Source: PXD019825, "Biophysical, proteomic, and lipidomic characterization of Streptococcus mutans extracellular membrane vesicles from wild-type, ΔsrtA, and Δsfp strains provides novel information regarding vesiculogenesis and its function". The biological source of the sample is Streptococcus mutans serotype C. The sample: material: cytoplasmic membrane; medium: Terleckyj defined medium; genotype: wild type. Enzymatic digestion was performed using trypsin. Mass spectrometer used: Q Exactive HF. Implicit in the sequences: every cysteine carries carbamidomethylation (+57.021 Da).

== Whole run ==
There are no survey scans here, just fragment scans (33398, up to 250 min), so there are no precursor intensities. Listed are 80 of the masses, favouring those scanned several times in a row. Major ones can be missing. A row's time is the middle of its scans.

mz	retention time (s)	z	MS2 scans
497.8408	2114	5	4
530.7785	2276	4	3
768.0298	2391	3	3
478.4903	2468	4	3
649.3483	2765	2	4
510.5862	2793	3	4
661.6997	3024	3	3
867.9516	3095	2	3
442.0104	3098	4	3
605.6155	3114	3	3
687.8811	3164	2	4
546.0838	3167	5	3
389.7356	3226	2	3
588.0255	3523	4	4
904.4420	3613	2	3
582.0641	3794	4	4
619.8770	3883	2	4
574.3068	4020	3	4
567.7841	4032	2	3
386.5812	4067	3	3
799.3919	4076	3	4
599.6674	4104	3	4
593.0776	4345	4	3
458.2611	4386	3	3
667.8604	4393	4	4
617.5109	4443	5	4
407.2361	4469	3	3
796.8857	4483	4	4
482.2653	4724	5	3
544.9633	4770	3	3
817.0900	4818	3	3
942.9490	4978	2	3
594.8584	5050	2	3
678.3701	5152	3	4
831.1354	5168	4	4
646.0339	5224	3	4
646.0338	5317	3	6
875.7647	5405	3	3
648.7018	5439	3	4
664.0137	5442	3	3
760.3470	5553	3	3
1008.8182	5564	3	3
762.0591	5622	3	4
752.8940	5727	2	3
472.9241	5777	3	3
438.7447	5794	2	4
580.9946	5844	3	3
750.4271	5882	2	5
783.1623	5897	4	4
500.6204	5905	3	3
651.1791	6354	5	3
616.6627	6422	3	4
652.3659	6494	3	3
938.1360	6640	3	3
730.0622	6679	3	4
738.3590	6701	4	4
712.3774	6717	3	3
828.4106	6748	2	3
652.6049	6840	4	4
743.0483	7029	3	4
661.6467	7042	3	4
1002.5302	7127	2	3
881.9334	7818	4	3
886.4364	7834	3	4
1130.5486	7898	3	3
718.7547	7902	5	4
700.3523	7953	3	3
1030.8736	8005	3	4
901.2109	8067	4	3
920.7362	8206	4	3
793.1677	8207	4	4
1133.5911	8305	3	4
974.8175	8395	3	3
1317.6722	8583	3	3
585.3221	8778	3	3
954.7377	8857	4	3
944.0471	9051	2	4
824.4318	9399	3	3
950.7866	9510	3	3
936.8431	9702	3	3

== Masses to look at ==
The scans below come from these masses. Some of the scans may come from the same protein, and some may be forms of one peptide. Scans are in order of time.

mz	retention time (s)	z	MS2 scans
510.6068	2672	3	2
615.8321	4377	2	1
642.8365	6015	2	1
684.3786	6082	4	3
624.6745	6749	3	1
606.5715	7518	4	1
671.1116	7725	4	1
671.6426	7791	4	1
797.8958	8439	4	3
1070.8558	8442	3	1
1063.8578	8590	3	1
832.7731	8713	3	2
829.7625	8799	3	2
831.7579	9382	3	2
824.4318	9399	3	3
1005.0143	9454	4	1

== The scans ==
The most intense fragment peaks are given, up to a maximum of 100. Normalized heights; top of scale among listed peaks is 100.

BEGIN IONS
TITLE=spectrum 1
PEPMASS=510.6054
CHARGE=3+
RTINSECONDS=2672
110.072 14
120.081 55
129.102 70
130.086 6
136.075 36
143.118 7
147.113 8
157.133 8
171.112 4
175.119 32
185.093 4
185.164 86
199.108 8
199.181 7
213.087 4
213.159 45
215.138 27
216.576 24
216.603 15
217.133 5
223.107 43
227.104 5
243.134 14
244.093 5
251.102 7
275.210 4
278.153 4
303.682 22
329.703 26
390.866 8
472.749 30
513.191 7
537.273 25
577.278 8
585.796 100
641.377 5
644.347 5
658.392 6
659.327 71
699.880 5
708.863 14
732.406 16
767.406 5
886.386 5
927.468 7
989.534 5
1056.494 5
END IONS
Peptide candidates: {"IVFPEGNDERVVR": 0.99}
Source protein: Phosphate acetyltransferase (pta, A0AAX1K515)
Explained peaks: 175.119 is y1+ | 658.392 is y5+ | 329.703 is y5++ | 472.749 is y8++ | 537.273 is y9++ | 585.796 is y10++ | 390.866 is y10+++ | 659.327 is y11++ | 708.863 is y12++ | 213.159 is b2+ | 641.377 is y5-NH3+ | 927.468 is y8-NH3+ | 1056.494 is y9-NH3+ | 577.278 is y10-NH3++ | 185.164 is a2+ | 199.108 is int PE-CO | 227.104 is int PE | 513.191 is int PEGND | 120.081 is imm F

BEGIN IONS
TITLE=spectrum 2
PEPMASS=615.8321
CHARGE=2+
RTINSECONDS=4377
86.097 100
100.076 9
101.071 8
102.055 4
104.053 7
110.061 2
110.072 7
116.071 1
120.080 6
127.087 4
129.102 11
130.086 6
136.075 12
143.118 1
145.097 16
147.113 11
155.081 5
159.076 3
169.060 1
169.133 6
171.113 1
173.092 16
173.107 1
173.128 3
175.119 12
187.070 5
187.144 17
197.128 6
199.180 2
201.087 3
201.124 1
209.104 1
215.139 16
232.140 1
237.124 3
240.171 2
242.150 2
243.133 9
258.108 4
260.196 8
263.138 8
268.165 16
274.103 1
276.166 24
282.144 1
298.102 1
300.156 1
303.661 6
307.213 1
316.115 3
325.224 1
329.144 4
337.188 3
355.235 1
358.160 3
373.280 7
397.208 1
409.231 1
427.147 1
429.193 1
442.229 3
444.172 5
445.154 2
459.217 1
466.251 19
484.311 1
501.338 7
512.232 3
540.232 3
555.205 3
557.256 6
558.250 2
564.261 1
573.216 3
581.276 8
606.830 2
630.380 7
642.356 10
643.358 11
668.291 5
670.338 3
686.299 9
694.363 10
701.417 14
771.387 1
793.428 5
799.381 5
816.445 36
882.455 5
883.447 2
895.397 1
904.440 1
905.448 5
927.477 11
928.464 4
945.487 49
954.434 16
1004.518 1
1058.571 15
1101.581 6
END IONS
Peptide candidates: {"ATIEDAEQLLK": 0.99}
Source protein: Phosphate acetyltransferase (pta, A0AAX1K515)
Explained peaks: 147.113 is y1+ | 260.196 is y2+ | 373.280 is y3+ | 501.338 is y4+ | 630.380 is y5+ | 701.417 is y6+ | 816.445 is y7+ | 945.487 is y8+ | 1058.571 is y9+ | 173.092 is b2+ | 129.102 is y1-H2O+ | 130.086 is y1-NH3+ | 484.311 is y4-NH3+ | 927.477 is y8-H2O+ | 928.464 is y8-NH3+ | 155.081 is b2-H2O+ | 268.165 is b3-H2O+ | 397.208 is b4-H2O+ | 512.232 is b5-H2O+ | 954.434 is b9-NH3+ | 145.097 is a2+ | 606.830 is parent-H2O++ | 187.144 is int TI-CO | 197.128 is int TI-H2O | 201.087 is int AE | 215.139 is int TI | 242.150 is int QL | 243.133 is int IE | 258.108 is int EQ | 298.102 is int EDA-H2O | 316.115 is int EDA | 329.144 is int AEQ | 355.235 is int QLL | 358.160 is int IED | 442.229 is int AEQL | 444.172 is int DAEQ | 445.154 is int EDAE | 86.097 is imm L/I | 101.071 is imm Q | 102.055 is imm E
Probably mixed in: EGLM[+15.9949]TTIHAYTGDQMVLDGPHR [z=4] - 175.119 is y1+ | 187.070 is b2+ | 300.156 is b3+ | 409.231 is y3+ | 466.251 is y4+ | 581.276 is y5+ | 694.363 is y6+ | 793.428 is y7+

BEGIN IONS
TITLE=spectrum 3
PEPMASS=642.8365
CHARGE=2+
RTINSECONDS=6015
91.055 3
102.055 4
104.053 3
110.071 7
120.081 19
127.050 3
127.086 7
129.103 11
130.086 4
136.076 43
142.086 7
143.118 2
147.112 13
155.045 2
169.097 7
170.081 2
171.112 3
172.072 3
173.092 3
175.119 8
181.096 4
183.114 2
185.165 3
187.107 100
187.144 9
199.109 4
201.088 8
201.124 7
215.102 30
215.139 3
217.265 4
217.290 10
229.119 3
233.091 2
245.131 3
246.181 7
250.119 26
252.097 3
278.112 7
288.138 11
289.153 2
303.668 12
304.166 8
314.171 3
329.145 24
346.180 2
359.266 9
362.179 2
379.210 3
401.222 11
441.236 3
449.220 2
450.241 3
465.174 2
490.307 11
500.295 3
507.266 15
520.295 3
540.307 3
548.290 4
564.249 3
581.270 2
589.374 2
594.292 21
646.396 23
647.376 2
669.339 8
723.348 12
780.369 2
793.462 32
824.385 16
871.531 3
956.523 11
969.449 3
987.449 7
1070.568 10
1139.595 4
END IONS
Peptide candidates: {"DVNYFGVMLVK": 0.99}
Source protein: Phosphate acetyltransferase (pta, A0AAX1K515)
Explained peaks: 147.112 is y1+ | 246.181 is y2+ | 359.266 is y3+ | 490.307 is y4+ | 589.374 is y5+ | 646.396 is y6+ | 793.462 is y7+ | 956.523 is y8+ | 1070.568 is y9+ | 215.102 is b2+ | 329.145 is b3+ | 129.103 is y1-H2O+ | 130.086 is y1-NH3+ | 187.107 is a2+ | 245.131 is int ML | 250.119 is int NY-CO | 278.112 is int NY | 288.138 is int GVM | 304.166 is int FGV | 401.222 is int GVML | 104.053 is imm M | 120.081 is imm F | 136.076 is imm Y
Probably mixed in: GNPTLEVEVYTESGAFGR [z=3] - 172.072 is b2+ | 175.119 is y1+ | 379.210 is y3+ | 507.266 is y5+ | 824.385 is y8+ | 987.449 is y9+

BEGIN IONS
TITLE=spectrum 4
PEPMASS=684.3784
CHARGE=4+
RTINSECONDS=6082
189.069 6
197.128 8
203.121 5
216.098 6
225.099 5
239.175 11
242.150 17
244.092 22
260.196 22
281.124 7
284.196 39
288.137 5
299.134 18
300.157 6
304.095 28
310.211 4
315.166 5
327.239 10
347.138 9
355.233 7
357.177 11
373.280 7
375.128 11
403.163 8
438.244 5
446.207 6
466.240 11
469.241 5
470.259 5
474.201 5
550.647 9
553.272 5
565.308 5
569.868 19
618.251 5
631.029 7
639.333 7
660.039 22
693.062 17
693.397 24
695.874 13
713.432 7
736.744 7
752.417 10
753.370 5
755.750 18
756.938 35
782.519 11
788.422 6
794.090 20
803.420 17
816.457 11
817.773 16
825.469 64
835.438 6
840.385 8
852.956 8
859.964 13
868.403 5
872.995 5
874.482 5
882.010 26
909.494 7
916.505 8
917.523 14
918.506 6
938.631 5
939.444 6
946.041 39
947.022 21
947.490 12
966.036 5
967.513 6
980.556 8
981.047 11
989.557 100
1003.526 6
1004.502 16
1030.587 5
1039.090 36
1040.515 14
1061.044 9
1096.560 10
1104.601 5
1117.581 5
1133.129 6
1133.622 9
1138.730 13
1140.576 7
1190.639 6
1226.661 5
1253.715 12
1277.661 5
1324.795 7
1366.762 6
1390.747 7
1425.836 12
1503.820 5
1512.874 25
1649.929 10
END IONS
Peptide candidates: {"LGLADGMVSGAIHSTADTVRPALQIIK": 0.99}
Source protein: Phosphate acetyltransferase (pta, A0AAX1K515)
Explained peaks: 260.196 is y2+ | 373.280 is y3+ | 782.519 is y7+ | 1138.730 is y10+ | 569.868 is y10++ | 1324.795 is y12+ | 1425.836 is y13+ | 713.432 is y13++ | 1512.874 is y14+ | 756.938 is y14++ | 1649.929 is y15+ | 825.469 is y15++ | 550.647 is y15+++ | 882.010 is y16++ | 917.523 is y17++ | 946.041 is y18++ | 631.029 is y18+++ | 989.557 is y19++ | 660.039 is y19+++ | 1039.090 is y20++ | 693.062 is y20+++ | 1104.601 is y21++ | 736.744 is y21+++ | 1133.129 is y22++ | 755.750 is y22+++ | 1190.639 is y23++ | 794.090 is y23+++ | 817.773 is y24+++ | 874.482 is y26+++ | 284.196 is b3+ | 355.233 is b4+ | 470.259 is b5+ | 1061.044 is b22++ | 1117.581 is b23++ | 816.457 is y15-H2O++ | 980.556 is y19-H2O++ | 981.047 is y19-NH3++ | 1030.587 is y20-NH3++ | 327.239 is a4+ | 189.069 is int GM | 216.098 is int SGA | 225.099 is int HS | 242.150 is int LQ | 244.092 is int ADG | 288.137 is int GMV | 300.157 is int LAD | 304.095 is int DGM | 315.166 is int VSGA | 357.177 is int GLAD | 403.163 is int DGMV | 693.397 is y20+++ 13C | 1133.622 is y22++ 13C

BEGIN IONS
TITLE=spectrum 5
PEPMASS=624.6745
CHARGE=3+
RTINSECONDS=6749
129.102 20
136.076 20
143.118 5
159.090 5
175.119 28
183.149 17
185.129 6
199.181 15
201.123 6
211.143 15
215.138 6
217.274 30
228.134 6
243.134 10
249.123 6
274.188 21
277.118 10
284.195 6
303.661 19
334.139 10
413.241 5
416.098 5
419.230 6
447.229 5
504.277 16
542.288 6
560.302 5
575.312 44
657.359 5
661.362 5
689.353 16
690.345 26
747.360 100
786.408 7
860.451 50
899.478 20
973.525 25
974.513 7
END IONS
Peptide candidates: {"FEGLIEPIILGDATEVR": 0.99}
Source protein: Phosphate acetyltransferase (pta, A0AAX1K515)
Explained peaks: 175.119 is y1+ | 274.188 is y2+ | 504.277 is y4+ | 575.312 is y5+ | 690.345 is y6+ | 747.360 is y7+ | 860.451 is y8+ | 973.525 is y9+ | 277.118 is b2+ | 334.139 is b3+ | 447.229 is b4+ | 560.302 is b5+ | 689.353 is b6+ | 786.408 is b7+ | 899.478 is b8+ | 542.288 is b5-H2O+ | 249.123 is a2+ | 419.230 is a4+ | 183.149 is int PI-CO | 211.143 is int PI | 215.138 is int IE-CO | 243.134 is int IE | 284.195 is int GLI | 413.241 is int EGLI

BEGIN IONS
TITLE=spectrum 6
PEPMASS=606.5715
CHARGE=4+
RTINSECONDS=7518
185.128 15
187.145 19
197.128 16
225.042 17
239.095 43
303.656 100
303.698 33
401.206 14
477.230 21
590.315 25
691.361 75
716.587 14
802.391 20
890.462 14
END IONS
Peptide candidates: {"GSSAEDIYKLAIITAAQTLDNTK": 0.60, "another sequence or form": 0.40}
Source protein: Phosphate acetyltransferase (pta, A0AAX1K515), if the peptide is right
Explained peaks: 477.230 is y4+ | 590.315 is y5+ | 691.361 is y6+ | 890.462 is y8+ | 802.391 is y7-NH3+ | 401.206 is y7-H2O++

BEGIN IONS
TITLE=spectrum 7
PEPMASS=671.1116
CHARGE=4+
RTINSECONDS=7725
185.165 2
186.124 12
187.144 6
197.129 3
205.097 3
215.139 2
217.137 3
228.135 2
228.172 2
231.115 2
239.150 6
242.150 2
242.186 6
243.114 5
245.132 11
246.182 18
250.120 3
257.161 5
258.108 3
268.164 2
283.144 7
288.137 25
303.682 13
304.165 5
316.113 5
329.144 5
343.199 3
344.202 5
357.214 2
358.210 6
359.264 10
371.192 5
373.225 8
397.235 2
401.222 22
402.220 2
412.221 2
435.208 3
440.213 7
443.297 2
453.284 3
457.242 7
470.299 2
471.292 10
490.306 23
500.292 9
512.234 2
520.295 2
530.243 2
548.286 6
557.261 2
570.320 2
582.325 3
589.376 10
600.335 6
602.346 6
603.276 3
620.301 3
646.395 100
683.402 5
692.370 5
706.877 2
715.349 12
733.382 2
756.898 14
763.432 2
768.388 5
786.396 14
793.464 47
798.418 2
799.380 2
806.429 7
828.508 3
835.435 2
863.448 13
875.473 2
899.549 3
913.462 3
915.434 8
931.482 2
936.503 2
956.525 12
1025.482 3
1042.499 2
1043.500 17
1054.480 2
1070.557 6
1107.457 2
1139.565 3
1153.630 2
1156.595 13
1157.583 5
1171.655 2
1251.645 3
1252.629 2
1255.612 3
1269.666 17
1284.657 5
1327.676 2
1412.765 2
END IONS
Relative to scan 3, the neutral mass is about 1396.76 Da heavier. Recurring here: that scan's y2+, y3+, y4+, y5+, y6+, y7+, y8+ and y9+.
Peptide candidates: {"GKATIEDAEQLLKDVNYFGVMLVK": 0.99}
Source protein: Phosphate acetyltransferase (pta, A0AAX1K515)
Explained peaks: 246.182 is y2+ | 359.264 is y3+ | 490.306 is y4+ | 589.376 is y5+ | 646.395 is y6+ | 793.464 is y7+ | 397.235 is y7++ | 956.525 is y8+ | 1070.557 is y9+ | 1284.657 is y11+ | 1412.765 is y12+ | 706.877 is y12++ | 763.432 is y13++ | 875.473 is y23+++ | 186.124 is b2+ | 257.161 is b3+ | 358.210 is b4+ | 471.292 is b5+ | 600.335 is b6+ | 715.349 is b7+ | 786.396 is b8+ | 915.434 is b9+ | 1043.500 is b10+ | 1156.595 is b11+ | 1269.666 is b12+ | 756.898 is b14++ | 806.429 is b15++ | 863.448 is b16++ | 228.172 is y2-H2O+ | 239.150 is b3-H2O+ | 453.284 is b5-H2O+ | 582.325 is b6-H2O+ | 768.388 is b8-H2O+ | 1025.482 is b10-H2O+ | 1139.565 is b11-NH3+ | 1251.645 is b12-H2O+ | 1252.629 is b12-NH3+ | 443.297 is a5+ | 187.144 is int TI-CO | 197.129 is int TI-H2O | 205.097 is int FG | 215.139 is int TI | 217.137 is int ML-CO | 231.115 is int VM | 242.150 is int QL | 242.186 is int LK | 245.132 is int ML | 258.108 is int EQ | 288.137 is int GVM | 304.165 is int FGV | 316.113 is int EDA | 329.144 is int AEQ | 343.199 is int KDV | 344.202 is int VML | 357.214 is int LKD | 371.192 is int EQL | 401.222 is int GVML | 435.208 is int FGVM | 457.242 is int KDVN | 470.299 is int LLKD

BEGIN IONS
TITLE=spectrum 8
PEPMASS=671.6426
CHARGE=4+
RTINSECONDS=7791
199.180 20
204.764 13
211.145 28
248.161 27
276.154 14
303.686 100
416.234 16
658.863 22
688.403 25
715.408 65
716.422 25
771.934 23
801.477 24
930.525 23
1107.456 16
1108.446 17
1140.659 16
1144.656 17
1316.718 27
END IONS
Peptide candidates: {"LKFEGLIEPIILGDATEVRNLLTK picked at isotope +1": 0.90}
Source protein: Phosphate acetyltransferase (pta, A0AAX1K515)
Explained peaks: 248.161 is y2+ | 1144.656 is y10+ | 1316.718 is y12+ | 658.863 is y12++ | 715.408 is y13++ | 771.934 is y14++ | 688.403 is b6+ | 801.477 is b7+ | 930.525 is b8+ | 1140.659 is b10+ | 211.145 is int PI

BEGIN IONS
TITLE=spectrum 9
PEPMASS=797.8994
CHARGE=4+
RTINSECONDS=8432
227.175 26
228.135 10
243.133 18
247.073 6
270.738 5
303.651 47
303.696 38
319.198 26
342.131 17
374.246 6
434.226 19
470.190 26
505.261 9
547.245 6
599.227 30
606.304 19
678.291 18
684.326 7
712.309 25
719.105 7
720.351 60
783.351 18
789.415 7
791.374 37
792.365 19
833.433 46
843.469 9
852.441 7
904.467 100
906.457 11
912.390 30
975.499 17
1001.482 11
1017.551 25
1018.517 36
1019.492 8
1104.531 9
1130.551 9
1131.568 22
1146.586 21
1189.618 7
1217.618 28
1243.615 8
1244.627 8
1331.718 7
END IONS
Peptide candidates: {"LIFADCAINIEPDEQELAEIAINTADTAK": 0.99}
Source protein: Phosphate acetyltransferase (pta, A0AAX1K515)
Explained peaks: 319.198 is y3+ | 434.226 is y4+ | 505.261 is y5+ | 606.304 is y6+ | 833.433 is y8+ | 1017.551 is y10+ | 1146.586 is y11+ | 1217.618 is y12+ | 227.175 is b2+ | 374.246 is b3+ | 720.351 is b6+ | 791.374 is b7+ | 904.467 is b8+ | 1018.517 is b9+ | 1131.568 is b10+ | 1001.482 is b9-NH3+ | 1243.615 is b11-NH3+ | 228.135 is int IN | 243.133 is int IE | 342.131 is int EPD | 470.190 is int PDEQ | 599.227 is int PDEQE | 712.309 is int PDEQEL | 1244.627 is b11-NH3+ 13C

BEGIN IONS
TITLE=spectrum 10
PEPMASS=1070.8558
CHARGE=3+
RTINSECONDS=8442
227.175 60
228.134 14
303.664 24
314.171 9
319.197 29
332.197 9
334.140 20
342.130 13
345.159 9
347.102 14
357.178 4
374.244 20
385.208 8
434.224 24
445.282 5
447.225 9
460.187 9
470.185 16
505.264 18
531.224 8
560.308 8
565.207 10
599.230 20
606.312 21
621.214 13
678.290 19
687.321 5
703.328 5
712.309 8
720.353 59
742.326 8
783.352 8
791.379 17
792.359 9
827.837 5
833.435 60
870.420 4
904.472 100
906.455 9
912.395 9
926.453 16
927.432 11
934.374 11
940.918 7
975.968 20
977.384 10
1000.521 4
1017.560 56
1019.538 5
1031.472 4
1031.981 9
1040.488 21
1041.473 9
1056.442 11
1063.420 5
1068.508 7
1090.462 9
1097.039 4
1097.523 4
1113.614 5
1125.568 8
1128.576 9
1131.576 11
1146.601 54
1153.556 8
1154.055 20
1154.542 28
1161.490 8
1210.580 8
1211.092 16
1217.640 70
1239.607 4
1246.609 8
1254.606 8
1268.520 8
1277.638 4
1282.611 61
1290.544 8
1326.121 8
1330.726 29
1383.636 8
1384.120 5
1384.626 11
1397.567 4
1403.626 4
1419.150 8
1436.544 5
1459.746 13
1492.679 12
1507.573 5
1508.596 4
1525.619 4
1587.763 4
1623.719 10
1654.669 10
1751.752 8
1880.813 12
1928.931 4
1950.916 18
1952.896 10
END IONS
Relative to scan 9, the neutral mass is about 21.98 Da heavier. Recurring here: scan 9's y3+, y4+, y5+, y6+, y8+, y10+, y11+ and y12+.
Peptide candidates: {"LIFADCAINIEPDEQELAEIAINTADTAK plus a sodium ion in place of a proton (+21.982 Da), site not determined": 0.90}
Source protein: Phosphate acetyltransferase (pta, A0AAX1K515)
Explained peaks: 319.197 is y3+ | 434.224 is y4+ | 505.264 is y5+ | 606.312 is y6+ | 303.664 is y6++ | 720.353 is y7+ | 833.435 is y8+ | 1017.560 is y10+ | 1146.601 is y11+ | 1217.640 is y12+ | 1330.726 is y13+ | 1459.746 is y14+ | 927.432 is y17++ | 1950.916 is y18+ | 975.968 is y18++ | 1040.488 is y19++ | 1097.039 is y20++ | 1154.055 is y21++ | 1210.580 is y22++ | 1326.121 is y24++ | 1383.636 is y25++ | 1419.150 is y26++ | 1492.679 is y27++ | 227.175 is b2+ | 374.244 is b3+ | 445.282 is b4+ | 560.308 is b5+ | 791.379 is b7+ | 904.472 is b8+ | 1131.576 is b10+ | 1623.719 is b14+ | 1880.813 is b16+ | 703.328 is y7-NH3+ | 1000.521 is y10-NH3+ | 1128.576 is y11-H2O+ | 1031.472 is y19-H2O++ | 1031.981 is y19-NH3++ | 228.134 is int IN | 314.171 is int ELA | 332.197 is int IFA | 334.140 is int FAD | 345.159 is int CAI | 347.102 is int ADC | 357.178 is int NIE | 385.208 is int AEIA | 447.225 is int IFAD | 460.187 is int DCAI | 621.214 is int PD[+21.9819]EQE | 1211.092 is y22++ 13C

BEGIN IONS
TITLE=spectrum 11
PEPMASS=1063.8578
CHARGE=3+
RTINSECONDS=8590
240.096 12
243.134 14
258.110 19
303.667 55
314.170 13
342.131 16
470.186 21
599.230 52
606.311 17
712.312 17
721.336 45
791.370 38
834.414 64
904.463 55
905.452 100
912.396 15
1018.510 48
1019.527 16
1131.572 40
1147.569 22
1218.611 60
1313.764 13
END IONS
Against scan 9, the neutral mass is about 0.98 Da heavier. The peaks in common include that scan's b7+, b8+, b9+, b10+ and y6+. Moved by the same mass: that scan's y8+ to 834.414, y11+ to 1147.569, y12+ to 1218.611.
Peptide candidates: {"LIFADCAINIEPDEQELAEIAIN[+0.9840]TADTAK": 0.90}
Source protein: Phosphate acetyltransferase (pta, A0AAX1K515)
Explained peaks: 606.311 is y6+ | 721.336 is y7+ | 834.414 is y8+ | 905.452 is y9+ | 1147.569 is y11+ | 1218.611 is y12+ | 791.370 is b7+ | 904.463 is b8+ | 1018.510 is b9+ | 1131.572 is b10+ | 243.134 is int IE | 314.170 is int ELA | 470.186 is int PDEQ | 599.230 is int PDEQE | 712.312 is int PDEQEL

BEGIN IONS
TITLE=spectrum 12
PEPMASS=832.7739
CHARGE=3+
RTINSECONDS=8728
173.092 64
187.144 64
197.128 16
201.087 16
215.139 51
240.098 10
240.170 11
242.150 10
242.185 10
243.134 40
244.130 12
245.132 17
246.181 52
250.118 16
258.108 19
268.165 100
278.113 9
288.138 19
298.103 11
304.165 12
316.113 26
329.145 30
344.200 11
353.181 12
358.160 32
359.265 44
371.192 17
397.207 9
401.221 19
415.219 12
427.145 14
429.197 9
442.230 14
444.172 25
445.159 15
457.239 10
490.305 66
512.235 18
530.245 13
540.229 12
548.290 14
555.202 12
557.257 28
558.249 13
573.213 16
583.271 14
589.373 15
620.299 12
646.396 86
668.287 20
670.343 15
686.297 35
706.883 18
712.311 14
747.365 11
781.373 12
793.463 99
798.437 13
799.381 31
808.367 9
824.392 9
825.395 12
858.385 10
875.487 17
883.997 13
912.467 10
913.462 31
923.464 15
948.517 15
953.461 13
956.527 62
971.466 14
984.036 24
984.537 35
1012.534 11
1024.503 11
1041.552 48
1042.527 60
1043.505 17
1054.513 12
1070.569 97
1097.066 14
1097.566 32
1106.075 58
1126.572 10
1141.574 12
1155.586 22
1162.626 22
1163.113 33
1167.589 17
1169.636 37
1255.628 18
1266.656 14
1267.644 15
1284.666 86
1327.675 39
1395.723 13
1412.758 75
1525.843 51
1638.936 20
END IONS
Against scan 7, this peptide measures about 185.12 Da lighter. Recurring here: scan 7's y5+, y6+, y7+, y8+, y9+, y11+, y12+ and y12++. Shifted by that mass: that scan's b4+ to 173.092 (b2+ here), b6+ to 415.219 (b4+ here), b10+ to 858.385 (b8+ here), b11+ to 971.466 (b9+ here).
Peptide candidates: {"ATIEDAEQLLKDVNYFGVMLVK": 0.99}
Source protein: Phosphate acetyltransferase (pta, A0AAX1K515)
Explained peaks: 246.181 is y2+ | 359.265 is y3+ | 490.305 is y4+ | 589.373 is y5+ | 646.396 is y6+ | 793.463 is y7+ | 956.527 is y8+ | 1070.569 is y9+ | 1169.636 is y10+ | 1284.666 is y11+ | 1412.758 is y12+ | 706.883 is y12++ | 1525.843 is y13+ | 1638.936 is y14+ | 883.997 is y15++ | 948.517 is y16++ | 984.036 is y17++ | 1041.552 is y18++ | 1106.075 is y19++ | 173.092 is b2+ | 415.219 is b4+ | 530.245 is b5+ | 858.385 is b8+ | 971.466 is b9+ | 1327.675 is b12+ | 1266.656 is y11-H2O+ | 1267.644 is y11-NH3+ | 1395.723 is y12-NH3+ | 875.487 is y15-NH3++ | 1097.066 is y19-H2O++ | 1097.566 is y19-NH3++ | 268.165 is b3-H2O+ | 397.207 is b4-H2O+ | 512.235 is b5-H2O+ | 583.271 is b6-H2O+ | 712.311 is b7-H2O+ | 953.461 is b9-H2O+ | 187.144 is int TI-CO | 197.128 is int TI-H2O | 201.087 is int AE | 215.139 is int TI | 240.098 is int EQ-H2O | 242.150 is int QL | 242.185 is int LK | 243.134 is int IE | 244.130 is int KD | 245.132 is int ML | 250.118 is int NY-CO | 258.108 is int EQ | 278.113 is int NY | 288.138 is int GVM | 298.103 is int EDA-H2O | 304.165 is int FGV | 316.113 is int EDA | 329.145 is int AEQ | 344.200 is int VML | 353.181 is int EQL-H2O | 358.160 is int IED | 371.192 is int EQL | 401.221 is int GVML | 429.197 is int IEDA | 442.230 is int AEQL | 444.172 is int DAEQ | 445.159 is int EDAE | 457.239 is int KDVN | 984.537 is y17++ 13C

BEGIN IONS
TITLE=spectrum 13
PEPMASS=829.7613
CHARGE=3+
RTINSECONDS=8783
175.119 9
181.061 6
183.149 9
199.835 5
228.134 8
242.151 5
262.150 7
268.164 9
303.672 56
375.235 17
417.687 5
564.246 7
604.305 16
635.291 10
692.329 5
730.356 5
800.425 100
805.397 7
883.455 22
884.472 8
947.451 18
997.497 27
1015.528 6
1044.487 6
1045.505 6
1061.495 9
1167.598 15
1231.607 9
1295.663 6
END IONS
Peptide candidates: {"LGMFDAIGPILQGLNM[+15.9949]PVNDLSR": 0.99}
Source protein: Phosphate acetyltransferase (pta, A0AAX1K515)
Explained peaks: 175.119 is y1+ | 262.150 is y2+ | 375.235 is y3+ | 604.305 is y5+ | 800.425 is y7+ | 947.451 is y8+ | 1061.495 is y9+ | 1231.607 is y11+ | 564.246 is b5+ | 635.291 is b6+ | 805.397 is b8+ | 1015.528 is b10+ | 1044.487 is y9-NH3+ | 1295.663 is y12-CH4SO+ | 730.356 is b7-H2O+ | 228.134 is int LN | 242.151 is int LQ | 268.164 is int IGP

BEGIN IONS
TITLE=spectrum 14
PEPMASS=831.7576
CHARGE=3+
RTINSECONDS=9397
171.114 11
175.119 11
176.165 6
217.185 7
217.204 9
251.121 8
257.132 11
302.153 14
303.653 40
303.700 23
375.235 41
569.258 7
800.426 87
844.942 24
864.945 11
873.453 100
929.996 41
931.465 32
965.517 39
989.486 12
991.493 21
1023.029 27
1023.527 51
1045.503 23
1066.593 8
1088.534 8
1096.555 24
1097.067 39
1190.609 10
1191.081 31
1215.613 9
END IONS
Peptide candidates: not identified

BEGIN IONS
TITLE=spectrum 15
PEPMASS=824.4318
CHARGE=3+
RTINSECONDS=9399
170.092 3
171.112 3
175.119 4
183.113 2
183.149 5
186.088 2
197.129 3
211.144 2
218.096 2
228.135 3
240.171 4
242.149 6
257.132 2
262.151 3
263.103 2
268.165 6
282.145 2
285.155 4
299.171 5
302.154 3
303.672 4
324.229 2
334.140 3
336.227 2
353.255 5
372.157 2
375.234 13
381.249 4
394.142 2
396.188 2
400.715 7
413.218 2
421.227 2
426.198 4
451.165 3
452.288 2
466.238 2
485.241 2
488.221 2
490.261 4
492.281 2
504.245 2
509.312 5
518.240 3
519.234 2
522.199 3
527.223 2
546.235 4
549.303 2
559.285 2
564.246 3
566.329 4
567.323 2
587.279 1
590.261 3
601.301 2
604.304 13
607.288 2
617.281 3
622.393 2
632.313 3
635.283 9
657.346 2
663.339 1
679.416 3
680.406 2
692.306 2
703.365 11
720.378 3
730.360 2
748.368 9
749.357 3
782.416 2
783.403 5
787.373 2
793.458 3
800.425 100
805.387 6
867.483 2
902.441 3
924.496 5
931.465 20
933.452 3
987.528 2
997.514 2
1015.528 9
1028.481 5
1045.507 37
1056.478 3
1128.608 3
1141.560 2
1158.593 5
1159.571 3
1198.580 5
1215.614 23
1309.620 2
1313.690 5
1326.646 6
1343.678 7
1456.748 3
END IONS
Relative to scan 13, the neutral mass is about 15.99 Da lighter. Shared peaks include that scan's b6+, b8+, b10+, y1+, y2+, y3+, y5+ and y7+. Shifted by that mass: scan 13's y8+ to 931.465, y9+ to 1045.507, y11+ to 1215.614.
Peptide candidates: {"LGMFDAIGPILQGLNMPVNDLSR": 0.99}
Source protein: Phosphate acetyltransferase (pta, A0AAX1K515)
Explained peaks: 175.119 is y1+ | 262.151 is y2+ | 375.234 is y3+ | 490.261 is y4+ | 604.304 is y5+ | 703.365 is y6+ | 800.425 is y7+ | 400.715 is y7++ | 931.465 is y8+ | 466.238 is y8++ | 1045.507 is y9+ | 1158.593 is y10+ | 1215.614 is y11+ | 1343.678 is y12+ | 1456.748 is y13+ | 171.112 is b2+ | 302.154 is b3+ | 564.246 is b5+ | 635.283 is b6+ | 748.368 is b7+ | 805.387 is b8+ | 902.441 is b9+ | 1015.528 is b10+ | 1128.608 is b11+ | 1313.690 is b13+ | 587.279 is y5-NH3+ | 782.416 is y7-H2O+ | 783.403 is y7-NH3+ | 1028.481 is y9-NH3+ | 1141.560 is y10-NH3+ | 1198.580 is y11-NH3+ | 1326.646 is y12-NH3+ | 663.339 is y12-H2O++ | 546.235 is b5-H2O+ | 730.360 is b7-H2O+ | 787.373 is b8-H2O+ | 997.514 is b10-H2O+ | 607.288 is a6+ | 720.378 is a7+ | 987.528 is a10+ | 183.149 is int PI-CO | 186.088 is int QG | 197.129 is int PV | 211.144 is int PI | 228.135 is int LN | 242.149 is int LQ | 263.103 is int FD | 268.165 is int IGP | 285.155 is int GLN | 299.171 is int LQG | 324.229 is int PIL | 334.140 is int FDA | 381.249 is int IGPI | 394.142 is int MFD | 426.198 is int PVND | 451.165 is int GMFD | 452.288 is int PILQ | 622.393 is int PILQGL

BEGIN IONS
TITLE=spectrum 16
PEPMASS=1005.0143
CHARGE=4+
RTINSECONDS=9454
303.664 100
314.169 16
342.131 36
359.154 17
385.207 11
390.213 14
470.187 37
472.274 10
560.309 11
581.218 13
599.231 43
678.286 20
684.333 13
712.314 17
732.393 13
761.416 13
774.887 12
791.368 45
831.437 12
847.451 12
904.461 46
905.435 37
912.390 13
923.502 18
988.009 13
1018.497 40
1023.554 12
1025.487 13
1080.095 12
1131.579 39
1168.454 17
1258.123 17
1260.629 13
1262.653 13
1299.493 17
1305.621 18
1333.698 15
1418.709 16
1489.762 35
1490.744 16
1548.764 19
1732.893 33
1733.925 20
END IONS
Against scan 9, this peptide measures about 828.46 Da heavier. Shared peaks include that scan's b7+, b8+, b9+ and b10+. Moved by the same mass: scan 9's y5+ to 1333.698 (y12+ here).
Peptide candidates: {"LIFADCAINIEPDEQELAEIAINTADTAKIFDIDPK": 0.90}
Source protein: Phosphate acetyltransferase (pta, A0AAX1K515)
Explained peaks: 472.274 is y4+ | 847.451 is y7+ | 1262.653 is y11+ | 1333.698 is y12+ | 1548.764 is y14+ | 774.887 is y14++ | 831.437 is y15++ | 1732.893 is y16+ | 923.502 is y17++ | 988.009 is y18++ | 1023.554 is y19++ | 1080.095 is y20++ | 560.309 is b5+ | 791.368 is b7+ | 904.461 is b8+ | 1018.497 is b9+ | 1131.579 is b10+ | 1260.629 is b11+ | 314.169 is int ELA | 359.154 is int ADTA | 385.207 is int AEIA | 470.187 is int PDEQ | 599.231 is int PDEQE | 712.314 is int PDEQEL

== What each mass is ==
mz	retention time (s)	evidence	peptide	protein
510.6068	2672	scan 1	IVFPEGNDERVVR	pta
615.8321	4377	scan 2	ATIEDAEQLLK	pta
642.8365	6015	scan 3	DVNYFGVMLVK	pta
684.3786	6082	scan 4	LGLADGMVSGAIHSTADTVRPALQIIK	pta
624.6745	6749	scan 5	FEGLIEPIILGDATEVR	pta
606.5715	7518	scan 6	GSSAEDIYKLAIITAAQTLDNTK (uncertain)	pta, if the peptide is right
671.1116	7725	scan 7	GKATIEDAEQLLKDVNYFGVMLVK	pta
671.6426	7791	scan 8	LKFEGLIEPIILGDATEVRNLLTK picked at isotope +1	pta
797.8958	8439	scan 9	LIFADCAINIEPDEQELAEIAINTADTAK	pta
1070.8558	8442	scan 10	LIFADCAINIEPDEQELAEIAINTADTAK + a sodium ion in place of a proton (+21.982 Da) (site open)	pta
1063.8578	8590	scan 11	LIFADCAINIEPDEQELAEIAIN[+0.9840]TADTAK	pta
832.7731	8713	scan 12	ATIEDAEQLLKDVNYFGVMLVK	pta
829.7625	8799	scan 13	LGMFDAIGPILQGLNM[+15.9949]PVNDLSR	pta
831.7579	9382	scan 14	unassigned	-
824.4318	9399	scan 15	LGMFDAIGPILQGLNMPVNDLSR	pta
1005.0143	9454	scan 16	LIFADCAINIEPDEQELAEIAINTADTAKIFDIDPK	pta

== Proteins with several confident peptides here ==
- Scans 1, 2, 3, 4, 5, 7, 8, 9, 10, 11, 12, 13, 15 and 16: 11 peptides of Phosphate acetyltransferase (pta, A0AAX1K515). These scans cover residues 21-33, 38-61, 93-143, 166-201 and 286-308 of its 331 residues. Scan 6 may belong here too.